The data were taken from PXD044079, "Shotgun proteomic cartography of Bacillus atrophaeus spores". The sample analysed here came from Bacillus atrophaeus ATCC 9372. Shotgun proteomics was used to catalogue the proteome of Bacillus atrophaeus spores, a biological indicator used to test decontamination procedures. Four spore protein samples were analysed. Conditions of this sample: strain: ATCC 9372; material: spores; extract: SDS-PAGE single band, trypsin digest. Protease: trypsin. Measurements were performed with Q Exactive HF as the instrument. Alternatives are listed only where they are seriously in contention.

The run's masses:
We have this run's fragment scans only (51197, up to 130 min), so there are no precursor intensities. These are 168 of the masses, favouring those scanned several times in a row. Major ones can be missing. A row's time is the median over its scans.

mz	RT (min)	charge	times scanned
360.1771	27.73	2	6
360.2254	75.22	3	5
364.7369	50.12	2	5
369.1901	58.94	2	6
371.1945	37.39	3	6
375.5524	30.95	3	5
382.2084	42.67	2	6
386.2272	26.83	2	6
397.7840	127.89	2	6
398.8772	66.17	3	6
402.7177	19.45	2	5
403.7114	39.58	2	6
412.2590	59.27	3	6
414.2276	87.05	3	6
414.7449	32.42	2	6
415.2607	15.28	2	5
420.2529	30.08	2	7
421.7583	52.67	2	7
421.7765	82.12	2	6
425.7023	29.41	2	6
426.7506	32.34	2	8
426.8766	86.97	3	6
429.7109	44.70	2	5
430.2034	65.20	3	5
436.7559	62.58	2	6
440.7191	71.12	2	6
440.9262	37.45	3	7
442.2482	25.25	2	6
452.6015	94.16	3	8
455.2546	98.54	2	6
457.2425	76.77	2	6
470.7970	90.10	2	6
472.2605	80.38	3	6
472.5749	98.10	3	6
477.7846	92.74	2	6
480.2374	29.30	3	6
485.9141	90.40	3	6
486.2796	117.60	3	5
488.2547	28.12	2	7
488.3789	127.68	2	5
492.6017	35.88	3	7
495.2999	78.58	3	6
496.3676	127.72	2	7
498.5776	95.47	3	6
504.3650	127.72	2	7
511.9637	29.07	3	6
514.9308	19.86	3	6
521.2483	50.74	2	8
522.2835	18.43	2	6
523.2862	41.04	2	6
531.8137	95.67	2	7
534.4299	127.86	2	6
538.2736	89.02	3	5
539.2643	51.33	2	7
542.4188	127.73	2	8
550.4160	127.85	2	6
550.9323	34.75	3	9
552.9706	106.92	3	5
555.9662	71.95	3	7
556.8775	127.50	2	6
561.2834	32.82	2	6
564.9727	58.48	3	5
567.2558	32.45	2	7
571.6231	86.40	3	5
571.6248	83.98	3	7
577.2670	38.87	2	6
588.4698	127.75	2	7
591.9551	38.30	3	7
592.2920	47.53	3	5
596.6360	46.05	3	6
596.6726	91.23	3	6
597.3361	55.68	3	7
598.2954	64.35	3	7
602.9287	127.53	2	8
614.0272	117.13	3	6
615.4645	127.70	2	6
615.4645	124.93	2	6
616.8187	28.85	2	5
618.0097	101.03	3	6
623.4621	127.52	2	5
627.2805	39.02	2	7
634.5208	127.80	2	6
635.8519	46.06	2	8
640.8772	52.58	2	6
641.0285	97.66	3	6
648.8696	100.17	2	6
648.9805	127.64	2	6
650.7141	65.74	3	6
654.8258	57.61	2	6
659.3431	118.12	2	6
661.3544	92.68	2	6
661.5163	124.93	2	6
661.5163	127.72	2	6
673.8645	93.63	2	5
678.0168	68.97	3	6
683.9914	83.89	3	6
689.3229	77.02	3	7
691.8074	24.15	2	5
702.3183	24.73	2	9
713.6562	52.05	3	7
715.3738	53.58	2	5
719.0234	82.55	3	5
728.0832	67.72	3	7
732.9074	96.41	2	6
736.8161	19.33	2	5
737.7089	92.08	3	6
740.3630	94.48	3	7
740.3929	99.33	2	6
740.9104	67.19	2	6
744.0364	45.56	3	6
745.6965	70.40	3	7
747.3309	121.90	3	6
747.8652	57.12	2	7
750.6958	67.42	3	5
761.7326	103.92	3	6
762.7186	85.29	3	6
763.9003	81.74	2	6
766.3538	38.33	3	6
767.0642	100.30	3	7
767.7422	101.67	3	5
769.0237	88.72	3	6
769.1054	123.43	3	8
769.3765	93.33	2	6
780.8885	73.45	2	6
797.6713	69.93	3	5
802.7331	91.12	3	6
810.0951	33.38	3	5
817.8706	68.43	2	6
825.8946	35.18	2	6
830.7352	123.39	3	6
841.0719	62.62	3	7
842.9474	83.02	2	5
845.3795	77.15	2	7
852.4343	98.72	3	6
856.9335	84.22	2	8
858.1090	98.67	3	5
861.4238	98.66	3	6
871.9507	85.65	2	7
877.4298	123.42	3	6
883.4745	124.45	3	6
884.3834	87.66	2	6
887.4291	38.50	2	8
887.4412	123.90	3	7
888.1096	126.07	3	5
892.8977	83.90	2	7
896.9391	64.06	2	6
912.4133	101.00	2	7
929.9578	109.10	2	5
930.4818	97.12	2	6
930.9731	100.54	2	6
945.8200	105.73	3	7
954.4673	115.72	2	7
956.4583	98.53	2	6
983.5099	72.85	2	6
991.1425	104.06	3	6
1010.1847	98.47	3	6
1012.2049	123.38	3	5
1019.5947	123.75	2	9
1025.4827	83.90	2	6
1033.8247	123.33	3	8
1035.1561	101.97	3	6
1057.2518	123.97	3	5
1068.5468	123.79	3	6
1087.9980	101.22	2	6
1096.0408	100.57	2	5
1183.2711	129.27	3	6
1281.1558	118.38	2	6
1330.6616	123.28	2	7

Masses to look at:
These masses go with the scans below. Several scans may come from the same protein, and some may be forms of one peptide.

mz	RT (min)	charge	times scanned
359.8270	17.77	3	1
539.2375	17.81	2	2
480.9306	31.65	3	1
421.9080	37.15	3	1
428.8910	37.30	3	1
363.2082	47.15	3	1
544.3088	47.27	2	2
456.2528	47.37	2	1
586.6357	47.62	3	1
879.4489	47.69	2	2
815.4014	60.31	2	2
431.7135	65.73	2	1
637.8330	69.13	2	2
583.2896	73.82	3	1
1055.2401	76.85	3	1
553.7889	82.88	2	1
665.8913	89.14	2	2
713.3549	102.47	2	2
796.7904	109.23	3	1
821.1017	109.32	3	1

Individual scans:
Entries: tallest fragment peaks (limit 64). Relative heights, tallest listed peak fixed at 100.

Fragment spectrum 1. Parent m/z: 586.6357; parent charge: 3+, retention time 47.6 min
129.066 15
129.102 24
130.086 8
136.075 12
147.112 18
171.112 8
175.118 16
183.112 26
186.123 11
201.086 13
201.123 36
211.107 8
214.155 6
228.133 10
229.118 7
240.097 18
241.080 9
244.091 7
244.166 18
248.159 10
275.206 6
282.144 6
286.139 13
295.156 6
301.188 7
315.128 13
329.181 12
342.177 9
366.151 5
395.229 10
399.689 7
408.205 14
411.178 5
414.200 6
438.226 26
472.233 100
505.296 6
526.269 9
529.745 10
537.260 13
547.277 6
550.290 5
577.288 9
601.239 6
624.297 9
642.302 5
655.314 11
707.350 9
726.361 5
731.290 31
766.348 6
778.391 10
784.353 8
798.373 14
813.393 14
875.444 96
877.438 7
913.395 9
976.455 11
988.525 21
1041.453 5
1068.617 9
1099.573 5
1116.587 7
Peak assignments: [(147.112, "y(1)"), (275.206, "y(2)"), (505.296, "y(4)"), (707.350, "y(6)"), (778.391, "y(7)"), (875.444, "y(8)"), (438.226, "y(8)++"), (988.525, "y(9)"), (1116.587, "y(10)"), (229.118, "b(2)"), (642.302, "b(6)"), (129.102, "y(1)-H2O"), (130.086, "y(1)-NH3"), (211.107, "b(2)-H2O"), (282.144, "b(3)-H2O"), (624.297, "b(6)-H2O"), (201.123, "a(2)"), (315.128, "int AEN"), (342.177, "int NVQ"), (414.200, "int VAEN")]
Best match: EVAENVQLPASDTEKK
Reliability: almost certain

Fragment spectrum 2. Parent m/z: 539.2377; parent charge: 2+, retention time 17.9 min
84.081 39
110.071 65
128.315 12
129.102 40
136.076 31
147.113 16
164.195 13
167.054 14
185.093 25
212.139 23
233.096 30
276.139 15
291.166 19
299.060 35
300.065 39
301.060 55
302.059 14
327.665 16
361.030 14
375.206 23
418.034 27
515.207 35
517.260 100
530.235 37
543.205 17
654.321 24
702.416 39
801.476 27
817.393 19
Peak assignments: [(147.113, "y(1)"), (291.166, "y(3)"), (517.260, "y(5)"), (654.321, "y(6)"), (327.665, "y(6)++"), (817.393, "y(7)"), (129.102, "y(1)-H2O"), (543.205, "b(4)-H2O"), (233.096, "a(2)"), (530.235, "precursor-H2O++"), (84.081, "imm(K-NH3)"), (110.071, "imm(H)"), (136.076, "imm(Y)")]
Best match: EMYHPEGSK
Reliability: almost certain

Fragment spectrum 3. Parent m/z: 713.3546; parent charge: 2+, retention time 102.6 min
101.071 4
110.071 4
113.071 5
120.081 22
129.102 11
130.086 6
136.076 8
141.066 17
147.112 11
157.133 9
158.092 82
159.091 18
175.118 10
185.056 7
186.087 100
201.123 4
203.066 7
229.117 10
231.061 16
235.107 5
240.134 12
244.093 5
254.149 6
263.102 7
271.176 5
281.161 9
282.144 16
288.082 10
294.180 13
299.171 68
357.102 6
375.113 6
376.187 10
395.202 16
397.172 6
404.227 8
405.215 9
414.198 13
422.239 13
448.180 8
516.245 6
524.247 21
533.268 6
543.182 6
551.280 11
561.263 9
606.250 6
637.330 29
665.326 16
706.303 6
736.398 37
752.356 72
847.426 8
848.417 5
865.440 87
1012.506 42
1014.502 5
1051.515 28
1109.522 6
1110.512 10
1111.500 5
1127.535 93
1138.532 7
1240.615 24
Peak assignments: [(147.112, "y(1)"), (294.180, "y(2)"), (422.239, "y(3)"), (551.280, "y(4)"), (665.326, "y(5)"), (752.356, "y(6)"), (865.440, "y(7)"), (1012.506, "y(8)"), (1127.535, "y(9)"), (1240.615, "y(10)"), (186.087, "b(2)"), (299.171, "b(3)"), (414.198, "b(4)"), (561.263, "b(5)"), (129.102, "y(1)-H2O"), (130.086, "y(1)-NH3"), (404.227, "y(3)-H2O"), (405.215, "y(3)-NH3"), (533.268, "y(4)-H2O"), (847.426, "y(7)-H2O"), (848.417, "y(7)-NH3"), (1109.522, "y(9)-H2O"), (1110.512, "y(9)-NH3"), (281.161, "b(3)-H2O"), (282.144, "b(3)-NH3"), (397.172, "b(4)-NH3"), (158.092, "a(2)"), (271.176, "a(3)"), (201.123, "int LS"), (229.117, "int ID"), (235.107, "int DF-CO"), (244.093, "int NE"), (263.102, "int DF"), (376.187, "int IDF"), (101.071, "imm(Q)"), (120.081, "imm(F)")]
Best match: NAIDFLSNEQFK
Reliability: almost certain

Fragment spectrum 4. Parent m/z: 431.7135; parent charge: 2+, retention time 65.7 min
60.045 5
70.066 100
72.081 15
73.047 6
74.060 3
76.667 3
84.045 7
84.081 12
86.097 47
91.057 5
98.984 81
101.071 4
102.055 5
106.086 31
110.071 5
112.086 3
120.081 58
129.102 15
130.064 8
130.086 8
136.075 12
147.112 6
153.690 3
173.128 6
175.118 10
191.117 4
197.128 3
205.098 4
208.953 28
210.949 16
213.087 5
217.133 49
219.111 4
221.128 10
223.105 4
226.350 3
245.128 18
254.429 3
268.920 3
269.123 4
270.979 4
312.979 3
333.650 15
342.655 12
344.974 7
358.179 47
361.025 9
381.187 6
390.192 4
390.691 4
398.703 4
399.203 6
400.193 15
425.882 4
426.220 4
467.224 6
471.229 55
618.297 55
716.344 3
Peak assignments: none
Best match: no confident match

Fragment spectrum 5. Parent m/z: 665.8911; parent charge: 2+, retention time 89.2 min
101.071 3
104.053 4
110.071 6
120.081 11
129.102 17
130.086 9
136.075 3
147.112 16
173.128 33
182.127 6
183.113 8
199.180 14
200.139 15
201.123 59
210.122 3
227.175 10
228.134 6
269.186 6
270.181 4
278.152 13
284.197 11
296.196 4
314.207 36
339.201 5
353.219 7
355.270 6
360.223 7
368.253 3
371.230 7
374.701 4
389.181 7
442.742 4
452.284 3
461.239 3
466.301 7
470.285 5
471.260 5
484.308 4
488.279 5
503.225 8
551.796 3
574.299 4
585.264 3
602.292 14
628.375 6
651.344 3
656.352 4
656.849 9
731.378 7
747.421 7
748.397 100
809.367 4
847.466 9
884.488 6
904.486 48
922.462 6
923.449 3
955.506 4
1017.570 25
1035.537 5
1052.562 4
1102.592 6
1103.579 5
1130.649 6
Peak assignments: [(147.112, "y(1)"), (360.223, "y(3)"), (488.279, "y(4)"), (651.344, "y(5)"), (748.397, "y(6)"), (374.701, "y(6)++"), (847.466, "y(7)"), (904.486, "y(8)"), (1017.570, "y(9)"), (1130.649, "y(10)"), (201.123, "b(2)"), (314.207, "b(3)"), (484.308, "b(5)"), (129.102, "y(1)-H2O"), (130.086, "y(1)-NH3"), (471.260, "y(4)-NH3"), (183.113, "b(2)-H2O"), (296.196, "b(3)-H2O"), (466.301, "b(5)-H2O"), (173.128, "a(2)"), (199.180, "int II-CO"), (227.175, "int II"), (270.181, "int IGV"), (284.197, "int IIG"), (389.181, "int PYQ"), (503.225, "int PYQN"), (602.292, "int PYQNV"), (101.071, "imm(Q)"), (136.075, "imm(Y)")]
Best match: SIIIGVPYQNVK
Reliability: almost certain

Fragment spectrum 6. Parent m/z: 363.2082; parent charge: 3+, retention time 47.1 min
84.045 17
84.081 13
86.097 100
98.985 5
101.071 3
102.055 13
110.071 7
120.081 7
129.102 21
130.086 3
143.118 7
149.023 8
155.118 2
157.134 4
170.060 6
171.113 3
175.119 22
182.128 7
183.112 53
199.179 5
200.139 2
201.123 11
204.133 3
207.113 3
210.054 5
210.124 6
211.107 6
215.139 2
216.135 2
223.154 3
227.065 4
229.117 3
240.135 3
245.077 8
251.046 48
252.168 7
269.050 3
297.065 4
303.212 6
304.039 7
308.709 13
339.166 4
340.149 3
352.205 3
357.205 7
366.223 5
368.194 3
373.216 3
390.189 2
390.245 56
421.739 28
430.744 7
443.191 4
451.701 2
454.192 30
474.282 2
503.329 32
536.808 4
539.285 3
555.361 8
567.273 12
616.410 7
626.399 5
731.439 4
Peak assignments: [(175.119, "y(1)"), (303.212, "y(2)"), (390.245, "y(3)"), (503.329, "y(4)"), (252.168, "y(4)++"), (616.410, "y(5)"), (308.709, "y(5)++"), (731.439, "y(6)"), (366.223, "y(6)++"), (430.744, "y(7)++"), (373.216, "y(3)-NH3"), (421.739, "y(7)-H2O++"), (210.124, "b(2)-H2O"), (211.107, "b(2)-NH3"), (339.166, "b(3)-H2O"), (340.149, "b(3)-NH3"), (454.192, "b(4)-H2O"), (567.273, "b(5)-H2O"), (101.071, "a(1)"), (200.139, "a(2)"), (357.205, "precursor-H2O+++"), (183.112, "int LS-H2O"), (201.123, "int LS"), (216.135, "int SK"), (227.065, "int ED-H2O"), (229.117, "int VE"), (245.077, "int ED"), (84.045, "imm(E-H2O)"), (84.081, "imm(K-NH3)"), (86.097, "imm(L/I)"), (102.055, "imm(E)")]
Best match: QVEDLLSKR
Reliability: almost certain

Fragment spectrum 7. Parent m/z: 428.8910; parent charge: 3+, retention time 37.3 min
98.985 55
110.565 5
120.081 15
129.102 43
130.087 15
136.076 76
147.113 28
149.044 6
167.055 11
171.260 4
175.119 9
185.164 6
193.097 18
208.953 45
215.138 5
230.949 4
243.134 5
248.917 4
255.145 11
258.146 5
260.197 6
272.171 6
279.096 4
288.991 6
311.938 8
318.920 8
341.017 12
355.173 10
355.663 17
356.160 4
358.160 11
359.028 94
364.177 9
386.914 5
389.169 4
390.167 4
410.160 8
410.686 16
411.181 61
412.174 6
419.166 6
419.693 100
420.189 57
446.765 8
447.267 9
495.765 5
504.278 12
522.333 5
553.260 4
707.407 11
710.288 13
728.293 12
Peak assignments: [(147.113, "y(1)"), (260.197, "y(2)"), (522.333, "y(4)"), (707.407, "y(6)"), (446.765, "y(8)++"), (504.278, "y(9)++"), (129.102, "y(1)-H2O"), (130.087, "y(1)-NH3"), (495.765, "y(9)-NH3++"), (136.076, "imm(Y)"), (447.267, "y(8)++ M+1")]
Best match: GGYDGKGQYVIK
Reliability: almost certain

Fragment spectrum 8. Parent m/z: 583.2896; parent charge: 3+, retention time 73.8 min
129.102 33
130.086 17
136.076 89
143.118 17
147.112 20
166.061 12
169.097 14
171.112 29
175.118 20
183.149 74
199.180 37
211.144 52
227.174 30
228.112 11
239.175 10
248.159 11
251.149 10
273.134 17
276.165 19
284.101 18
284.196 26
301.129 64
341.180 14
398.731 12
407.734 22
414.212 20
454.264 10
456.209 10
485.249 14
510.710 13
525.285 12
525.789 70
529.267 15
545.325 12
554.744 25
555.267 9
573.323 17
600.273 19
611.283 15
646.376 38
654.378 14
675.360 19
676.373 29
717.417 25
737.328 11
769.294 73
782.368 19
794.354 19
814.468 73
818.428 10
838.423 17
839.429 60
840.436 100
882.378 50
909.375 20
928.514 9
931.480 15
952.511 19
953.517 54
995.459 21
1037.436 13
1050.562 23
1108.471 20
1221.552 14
Peak assignments: [(175.118, "y(1)"), (485.249, "y(3)"), (600.273, "y(4)"), (737.328, "y(5)"), (794.354, "y(6)"), (909.375, "y(7)"), (1037.436, "y(8)"), (1108.471, "y(9)"), (554.744, "y(9)++"), (1221.552, "y(10)"), (611.283, "y(10)++"), (301.129, "b(2)"), (414.212, "b(3)"), (510.710, "y(8)-NH3++"), (273.134, "a(2)"), (136.076, "imm(Y)")]
Best match: YHLIIAQDGHDYFR
Reliability: almost certain

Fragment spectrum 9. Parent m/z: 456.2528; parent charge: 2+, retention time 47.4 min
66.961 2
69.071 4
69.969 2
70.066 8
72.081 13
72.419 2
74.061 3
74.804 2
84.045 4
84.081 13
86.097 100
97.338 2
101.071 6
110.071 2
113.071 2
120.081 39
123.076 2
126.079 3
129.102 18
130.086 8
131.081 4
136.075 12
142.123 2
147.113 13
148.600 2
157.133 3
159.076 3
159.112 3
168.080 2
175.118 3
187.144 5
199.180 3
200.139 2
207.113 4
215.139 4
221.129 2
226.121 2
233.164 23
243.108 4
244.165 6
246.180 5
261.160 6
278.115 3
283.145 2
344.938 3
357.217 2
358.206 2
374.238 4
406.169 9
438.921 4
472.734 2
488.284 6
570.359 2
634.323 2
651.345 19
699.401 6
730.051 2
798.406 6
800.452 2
Peak assignments: [(147.113, "y(1)"), (246.180, "y(2)"), (374.238, "y(3)"), (488.284, "y(4)"), (651.345, "y(5)"), (798.406, "y(6)"), (261.160, "b(2)"), (129.102, "y(1)-H2O"), (130.086, "y(1)-NH3"), (357.217, "y(3)-NH3"), (634.323, "y(5)-NH3"), (233.164, "a(2)"), (243.108, "int NQ"), (278.115, "int YN"), (406.169, "int YNQ"), (72.081, "imm(V)"), (84.045, "imm(Q-NH3)"), (84.081, "imm(K-NH3)"), (86.097, "imm(L/I)"), (101.071, "imm(Q)"), (120.081, "imm(F)"), (136.075, "imm(Y)")]
Best match: IFYNQVK
Reliability: almost certain

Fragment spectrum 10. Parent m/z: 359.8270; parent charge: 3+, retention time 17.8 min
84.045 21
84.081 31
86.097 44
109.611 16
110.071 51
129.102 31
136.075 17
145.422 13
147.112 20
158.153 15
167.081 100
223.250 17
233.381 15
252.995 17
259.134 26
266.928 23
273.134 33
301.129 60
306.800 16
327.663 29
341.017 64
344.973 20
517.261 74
Same neutral mass as scan 2, at another charge and at about the same time. Recurring here: scan 2's y(1), y(5) and y(6)++.
Peak assignments: [(147.112, "y(1)"), (517.261, "y(5)"), (259.134, "y(5)++"), (327.663, "y(6)++"), (273.134, "y(7)+++"), (129.102, "y(1)-H2O"), (84.045, "imm(E-H2O)"), (84.081, "imm(K-NH3)"), (110.071, "imm(H)"), (136.075, "imm(Y)")]
Best match: EMYHPEGSK
Reliability: highly likely

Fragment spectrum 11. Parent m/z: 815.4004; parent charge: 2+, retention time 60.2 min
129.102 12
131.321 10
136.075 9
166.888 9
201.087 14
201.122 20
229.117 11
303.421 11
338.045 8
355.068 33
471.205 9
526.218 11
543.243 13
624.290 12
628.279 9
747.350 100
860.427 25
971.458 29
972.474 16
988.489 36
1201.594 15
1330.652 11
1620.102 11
Compared with scan 1, this peptide measures about 128.10 Da lighter. Shared peaks include scan 1's b(2). Moved by the same mass: scan 1's y(8) to 747.350 (y(7) here), y(9) to 860.427 (y(8) here), y(10) to 988.489 (y(9) here).
Peak assignments: [(747.350, "y(7)"), (860.427, "y(8)"), (988.489, "y(9)"), (1201.594, "y(11)"), (1330.652, "y(12)"), (229.117, "b(2)"), (543.243, "b(5)"), (129.102, "y(1)-H2O"), (971.458, "y(9)-NH3"), (526.218, "b(5)-NH3"), (624.290, "b(6)-H2O"), (201.122, "a(2)"), (201.087, "int AE")]
Best match: EVAENVQLPASDTEK
Reliability: almost certain

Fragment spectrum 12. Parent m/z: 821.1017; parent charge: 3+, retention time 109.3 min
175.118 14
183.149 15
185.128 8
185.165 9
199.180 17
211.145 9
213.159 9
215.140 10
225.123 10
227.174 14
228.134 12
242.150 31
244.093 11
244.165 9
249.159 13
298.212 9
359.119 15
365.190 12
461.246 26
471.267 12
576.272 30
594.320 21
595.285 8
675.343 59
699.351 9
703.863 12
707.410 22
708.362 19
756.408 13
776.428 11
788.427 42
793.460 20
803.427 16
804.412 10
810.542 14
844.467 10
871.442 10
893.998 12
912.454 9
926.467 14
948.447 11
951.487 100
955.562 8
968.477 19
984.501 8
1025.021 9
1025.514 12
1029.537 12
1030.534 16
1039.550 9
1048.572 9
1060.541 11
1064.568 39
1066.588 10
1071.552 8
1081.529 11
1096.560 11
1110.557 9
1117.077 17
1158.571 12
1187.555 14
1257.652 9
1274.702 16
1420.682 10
Peak assignments: [(175.118, "y(1)"), (461.246, "y(5)"), (576.272, "y(6)"), (675.343, "y(7)"), (788.427, "y(8)"), (951.487, "y(9)"), (1064.568, "y(10)"), (1274.702, "y(12)"), (1110.557, "y(20)++"), (242.150, "b(2)"), (1187.555, "b(10)"), (699.351, "b(12)++"), (225.123, "b(2)-NH3"), (1071.552, "b(19)-NH3++"), (183.149, "int PL-CO"), (185.165, "int LV-CO"), (199.180, "int LI-CO"), (211.145, "int PL"), (213.159, "int LV"), (227.174, "int LI"), (228.134, "int LN")]
Best match: IQETAEKLNC(cam)PLIYLVDSAGAR
Reliability: highly likely

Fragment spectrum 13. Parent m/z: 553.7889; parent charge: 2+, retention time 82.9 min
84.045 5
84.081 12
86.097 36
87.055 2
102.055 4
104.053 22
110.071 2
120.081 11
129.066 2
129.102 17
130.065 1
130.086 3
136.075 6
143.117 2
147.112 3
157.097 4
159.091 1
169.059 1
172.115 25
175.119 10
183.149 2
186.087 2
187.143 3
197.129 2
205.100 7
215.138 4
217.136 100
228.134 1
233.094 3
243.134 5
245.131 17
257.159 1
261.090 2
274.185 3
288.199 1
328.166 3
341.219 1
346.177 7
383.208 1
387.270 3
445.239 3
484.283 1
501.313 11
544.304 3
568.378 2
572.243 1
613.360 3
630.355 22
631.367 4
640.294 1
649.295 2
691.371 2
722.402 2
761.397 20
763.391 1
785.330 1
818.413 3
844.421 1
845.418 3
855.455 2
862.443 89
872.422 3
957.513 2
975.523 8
Peak assignments: [(175.119, "y(1)"), (274.185, "y(2)"), (387.270, "y(3)"), (501.313, "y(4)"), (630.355, "y(5)"), (761.397, "y(6)"), (862.443, "y(7)"), (975.523, "y(8)"), (245.131, "b(2)"), (346.177, "b(3)"), (257.159, "y(2)-NH3"), (484.283, "y(4)-NH3"), (845.418, "y(7)-NH3"), (957.513, "y(8)-H2O"), (328.166, "b(3)-H2O"), (217.136, "a(2)"), (187.143, "int IT-CO"), (197.129, "int IT-H2O"), (205.100, "int TM-CO"), (215.138, "int IT"), (228.134, "int NI"), (233.094, "int TM"), (261.090, "int ME"), (84.045, "imm(E-H2O)"), (86.097, "imm(L/I)"), (87.055, "imm(N)"), (102.055, "imm(E)"), (104.053, "imm(M)")]
Best match: MITMENIVR
Reliability: almost certain

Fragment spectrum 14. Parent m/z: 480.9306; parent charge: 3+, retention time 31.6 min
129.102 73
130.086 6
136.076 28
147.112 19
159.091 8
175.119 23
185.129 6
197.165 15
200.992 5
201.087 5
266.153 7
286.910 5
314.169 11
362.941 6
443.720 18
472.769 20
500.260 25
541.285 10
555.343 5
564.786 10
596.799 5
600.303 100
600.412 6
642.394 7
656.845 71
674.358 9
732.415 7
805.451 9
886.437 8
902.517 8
Peak assignments: [(175.119, "y(1)"), (266.153, "y(4)++"), (886.437, "y(7)"), (443.720, "y(7)++"), (500.260, "y(8)++"), (564.786, "y(9)++"), (600.303, "y(10)++"), (656.845, "y(11)++"), (555.343, "b(5)"), (185.129, "int IA"), (201.087, "int AE"), (314.169, "int IAE")]
Best match: KIAELPEEERAR
Reliability: almost certain

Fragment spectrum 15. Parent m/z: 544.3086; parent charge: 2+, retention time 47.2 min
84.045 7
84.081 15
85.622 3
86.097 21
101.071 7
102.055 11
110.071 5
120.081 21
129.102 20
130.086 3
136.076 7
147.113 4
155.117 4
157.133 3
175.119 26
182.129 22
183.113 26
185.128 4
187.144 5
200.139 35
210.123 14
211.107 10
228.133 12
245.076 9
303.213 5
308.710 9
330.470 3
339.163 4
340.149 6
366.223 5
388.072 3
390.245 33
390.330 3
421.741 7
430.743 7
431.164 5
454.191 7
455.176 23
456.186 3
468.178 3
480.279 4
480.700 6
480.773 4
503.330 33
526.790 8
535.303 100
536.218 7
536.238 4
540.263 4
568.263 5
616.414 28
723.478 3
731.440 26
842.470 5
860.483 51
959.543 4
Same neutral mass as scan 6, in a different charge state and at about the same time. The peaks in common include that scan's y(2), y(3), y(4), y(5), y(5)++, y(6), y(6)++ and y(7)++.
Peak assignments: [(175.119, "y(1)"), (303.213, "y(2)"), (390.245, "y(3)"), (503.330, "y(4)"), (616.414, "y(5)"), (308.710, "y(5)++"), (731.440, "y(6)"), (366.223, "y(6)++"), (860.483, "y(7)"), (430.743, "y(7)++"), (959.543, "y(8)"), (480.279, "y(8)++"), (228.133, "b(2)"), (842.470, "y(7)-H2O"), (421.741, "y(7)-H2O++"), (210.123, "b(2)-H2O"), (211.107, "b(2)-NH3"), (339.163, "b(3)-H2O"), (340.149, "b(3)-NH3"), (454.191, "b(4)-H2O"), (455.176, "b(4)-NH3"), (568.263, "b(5)-NH3"), (101.071, "a(1)"), (200.139, "a(2)"), (535.303, "precursor-H2O++"), (245.076, "int ED"), (84.045, "imm(E-H2O)"), (84.081, "imm(K-NH3)"), (86.097, "imm(L/I)"), (102.055, "imm(E)")]
Best match: QVEDLLSKR
Reliability: almost certain

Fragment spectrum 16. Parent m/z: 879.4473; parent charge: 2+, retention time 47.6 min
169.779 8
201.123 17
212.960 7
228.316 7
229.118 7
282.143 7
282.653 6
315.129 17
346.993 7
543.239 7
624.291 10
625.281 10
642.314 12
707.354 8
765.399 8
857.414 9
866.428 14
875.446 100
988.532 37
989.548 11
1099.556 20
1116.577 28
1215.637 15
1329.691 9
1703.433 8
Same neutral mass as scan 1, at another charge and at about the same time. Shared peaks include scan 1's b(2), b(6), y(6), y(8), y(9) and y(10).
Peak assignments: [(707.354, "y(6)"), (875.446, "y(8)"), (988.532, "y(9)"), (1116.577, "y(10)"), (1215.637, "y(11)"), (1329.691, "y(12)"), (765.399, "y(14)++"), (229.118, "b(2)"), (543.239, "b(5)"), (642.314, "b(6)"), (1099.556, "y(10)-NH3"), (282.143, "b(3)-H2O"), (624.291, "b(6)-H2O"), (625.281, "b(6)-NH3"), (866.428, "b(8)-NH3"), (201.123, "a(2)"), (315.129, "int AEN")]
Best match: EVAENVQLPASDTEKK
Reliability: highly likely

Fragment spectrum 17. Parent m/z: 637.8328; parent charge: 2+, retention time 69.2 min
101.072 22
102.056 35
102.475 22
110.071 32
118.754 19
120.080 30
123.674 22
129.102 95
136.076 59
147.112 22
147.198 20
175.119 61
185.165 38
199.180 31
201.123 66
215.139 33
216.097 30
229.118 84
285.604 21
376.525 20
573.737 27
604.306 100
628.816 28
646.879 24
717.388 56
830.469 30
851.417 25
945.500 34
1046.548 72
Peak assignments: [(175.119, "y(1)"), (604.306, "y(5)"), (717.388, "y(6)"), (830.469, "y(7)"), (945.500, "y(8)"), (1046.548, "y(9)"), (229.118, "b(2)"), (201.123, "a(2)"), (215.139, "int LT"), (101.072, "imm(Q)"), (102.056, "imm(E)")]
Best match: VETDILTQAER
Reliability: almost certain

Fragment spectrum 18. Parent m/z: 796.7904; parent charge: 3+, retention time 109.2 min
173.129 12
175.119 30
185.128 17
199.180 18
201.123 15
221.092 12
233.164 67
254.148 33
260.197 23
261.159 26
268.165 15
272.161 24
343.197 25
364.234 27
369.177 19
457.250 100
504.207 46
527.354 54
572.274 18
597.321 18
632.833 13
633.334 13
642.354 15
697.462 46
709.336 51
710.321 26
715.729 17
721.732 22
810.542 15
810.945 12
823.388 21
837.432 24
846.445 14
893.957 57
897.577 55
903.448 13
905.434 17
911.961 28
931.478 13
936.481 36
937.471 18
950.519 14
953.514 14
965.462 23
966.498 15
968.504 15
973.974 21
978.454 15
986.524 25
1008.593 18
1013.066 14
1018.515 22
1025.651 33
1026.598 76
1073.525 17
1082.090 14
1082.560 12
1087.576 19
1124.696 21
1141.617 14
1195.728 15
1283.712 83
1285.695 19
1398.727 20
Peak assignments: [(260.197, "y(2)"), (527.354, "y(5)"), (697.462, "y(7)"), (810.542, "y(8)"), (897.577, "y(9)"), (1025.651, "y(10)"), (1124.696, "y(11)"), (1195.728, "y(12)"), (1013.066, "y(19)++"), (364.234, "b(3)"), (823.388, "b(7)"), (936.481, "b(8)"), (597.321, "b(10)++"), (632.833, "b(11)++"), (846.445, "b(15)++"), (1008.593, "y(10)-NH3"), (837.432, "b(15)-H2O++"), (199.180, "a(2)"), (268.165, "int GLP"), (633.334, "b(11)++ M+1")]
Best match: IIHTQDDLKEAVQSLGLPAVLK
Reliability: almost certain

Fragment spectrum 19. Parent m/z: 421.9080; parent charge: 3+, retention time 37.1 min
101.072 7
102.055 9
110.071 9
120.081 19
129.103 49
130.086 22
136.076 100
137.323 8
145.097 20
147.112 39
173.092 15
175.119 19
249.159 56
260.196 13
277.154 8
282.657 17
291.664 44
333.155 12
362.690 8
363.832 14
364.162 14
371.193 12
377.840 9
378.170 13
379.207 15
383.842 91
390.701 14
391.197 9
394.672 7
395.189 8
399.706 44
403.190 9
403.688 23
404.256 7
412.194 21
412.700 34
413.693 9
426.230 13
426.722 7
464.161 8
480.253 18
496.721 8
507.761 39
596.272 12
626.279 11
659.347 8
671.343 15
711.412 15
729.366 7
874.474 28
Peak assignments: [(147.112, "y(1)"), (260.196, "y(2)"), (711.412, "y(6)"), (874.474, "y(7)"), (277.154, "b(2)"), (129.103, "y(1)-H2O"), (130.086, "y(1)-NH3"), (249.159, "a(2)"), (102.055, "imm(E)"), (110.071, "imm(H)"), (136.076, "imm(Y)")]
Best match: LYIYGKHEIK
Reliability: almost certain

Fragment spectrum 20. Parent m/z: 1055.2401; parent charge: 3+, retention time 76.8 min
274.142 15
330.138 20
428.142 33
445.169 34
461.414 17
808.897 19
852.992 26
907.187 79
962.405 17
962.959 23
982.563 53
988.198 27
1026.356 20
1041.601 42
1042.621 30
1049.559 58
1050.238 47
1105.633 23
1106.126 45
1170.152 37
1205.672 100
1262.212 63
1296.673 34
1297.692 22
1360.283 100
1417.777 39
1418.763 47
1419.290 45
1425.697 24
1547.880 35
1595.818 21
Peak assignments: [(982.563, "y(8)"), (1547.880, "y(15)"), (1041.601, "y(19)++"), (1105.633, "y(20)++"), (1170.152, "y(21)++"), (1205.672, "y(22)++"), (1262.212, "y(23)++"), (1360.283, "y(25)++"), (1417.777, "y(26)++"), (330.138, "b(3)"), (445.169, "b(4)"), (808.897, "b(14)++"), (428.142, "b(4)-NH3"), (1049.559, "precursor-NH3+++"), (1106.126, "y(20)++ M+1")]
Best match: NSQDPVLAEQHQLRPGVGLAAPQININKR
Reliability: highly likely

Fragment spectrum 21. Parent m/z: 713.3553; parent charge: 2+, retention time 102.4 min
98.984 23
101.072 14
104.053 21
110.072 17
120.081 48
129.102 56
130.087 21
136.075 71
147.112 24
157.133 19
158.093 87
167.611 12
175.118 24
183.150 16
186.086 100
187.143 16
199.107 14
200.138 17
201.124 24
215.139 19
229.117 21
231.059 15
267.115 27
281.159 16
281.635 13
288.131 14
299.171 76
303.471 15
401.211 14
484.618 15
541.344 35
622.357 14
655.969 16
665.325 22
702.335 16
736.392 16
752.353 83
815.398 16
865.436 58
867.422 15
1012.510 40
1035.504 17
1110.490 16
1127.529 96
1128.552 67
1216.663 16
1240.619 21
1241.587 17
Same precursor as scan 3 and at about the same time. Shared peaks include that scan's b(3), y(1), y(5), y(6), y(7), y(8), y(9) and y(10).
Peak assignments: [(147.112, "y(1)"), (665.325, "y(5)"), (752.353, "y(6)"), (865.436, "y(7)"), (1012.510, "y(8)"), (1127.529, "y(9)"), (1240.619, "y(10)"), (186.086, "b(2)"), (299.171, "b(3)"), (129.102, "y(1)-H2O"), (130.087, "y(1)-NH3"), (1110.490, "y(9)-NH3"), (281.159, "b(3)-H2O"), (158.093, "a(2)"), (201.124, "int LS"), (229.117, "int ID"), (101.072, "imm(Q)"), (120.081, "imm(F)")]
Best match: NAIDFLSNEQFK
Reliability: almost certain

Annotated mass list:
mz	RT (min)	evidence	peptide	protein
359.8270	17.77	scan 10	EMYHPEGSK	YcjH (A0ABM5LV24)
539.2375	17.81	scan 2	EMYHPEGSK	YcjH (A0ABM5LV24)
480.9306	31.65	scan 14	KIAELPEEERAR	Propionyl-CoA carboxylase (A0ABM5LWY5)
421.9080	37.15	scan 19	LYIYGKHEIK	purK
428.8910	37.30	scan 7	GGYDGKGQYVIK	purK
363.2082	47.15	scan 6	QVEDLLSKR	YcjH (A0ABM5LV24)
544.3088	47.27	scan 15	QVEDLLSKR	YcjH (A0ABM5LV24)
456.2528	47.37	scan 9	IFYNQVK	Propionyl-CoA carboxylase (A0ABM5LWY5)
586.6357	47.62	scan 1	EVAENVQLPASDTEKK	def
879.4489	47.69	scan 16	EVAENVQLPASDTEKK	def
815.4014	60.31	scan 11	EVAENVQLPASDTEK	def
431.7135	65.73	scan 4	no label	-
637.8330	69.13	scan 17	VETDILTQAER	purK
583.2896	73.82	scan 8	YHLIIAQDGHDYFR	YcjH (A0ABM5LV24)
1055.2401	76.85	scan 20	NSQDPVLAEQHQLRPGVGLAAPQININKR	def
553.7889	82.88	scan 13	MITMENIVR	def
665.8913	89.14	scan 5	SIIIGVPYQNVK	YcjH (A0ABM5LV24)
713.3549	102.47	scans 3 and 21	NAIDFLSNEQFK	Oxidoreductase, NAD(P)H-FMN and ferric iron reductase (A0ABM5LU70)
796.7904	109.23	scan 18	IIHTQDDLKEAVQSLGLPAVLK	purK
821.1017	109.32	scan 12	IQETAEKLNC(cam)PLIYLVDSAGAR	Propionyl-CoA carboxylase (A0ABM5LWY5)

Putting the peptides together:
- Scans 1, 11, 13, 16 and 20: 4 peptides of Peptide deformylase (def, A0ABN3Z844). These scans cover residues 1-9, 17-32 and 43-71 of its 184 residues.
- Scans 2, 5, 6, 8, 10 and 15: 4 peptides of YcjH (BATR1942_03600, A0ABM5LV24). These scans cover residues 38-51, 58-66, 71-82 and 86-94 of its 240 residues.
- Scans 7, 17, 18 and 19: 4 peptides of N5-carboxyaminoimidazole ribonucleotide synthase (purK, A0ABM5LTJ5). These scans cover residues 127-148, 152-163, 228-238 and 336-345 of its 380 residues.
- Scans 9, 12 and 14: 3 peptides of Propionyl-CoA carboxylase (BATR1942_07155, A0ABM5LWY5). These scans cover residues 103-124, 141-147 and 437-448 of its 509 residues.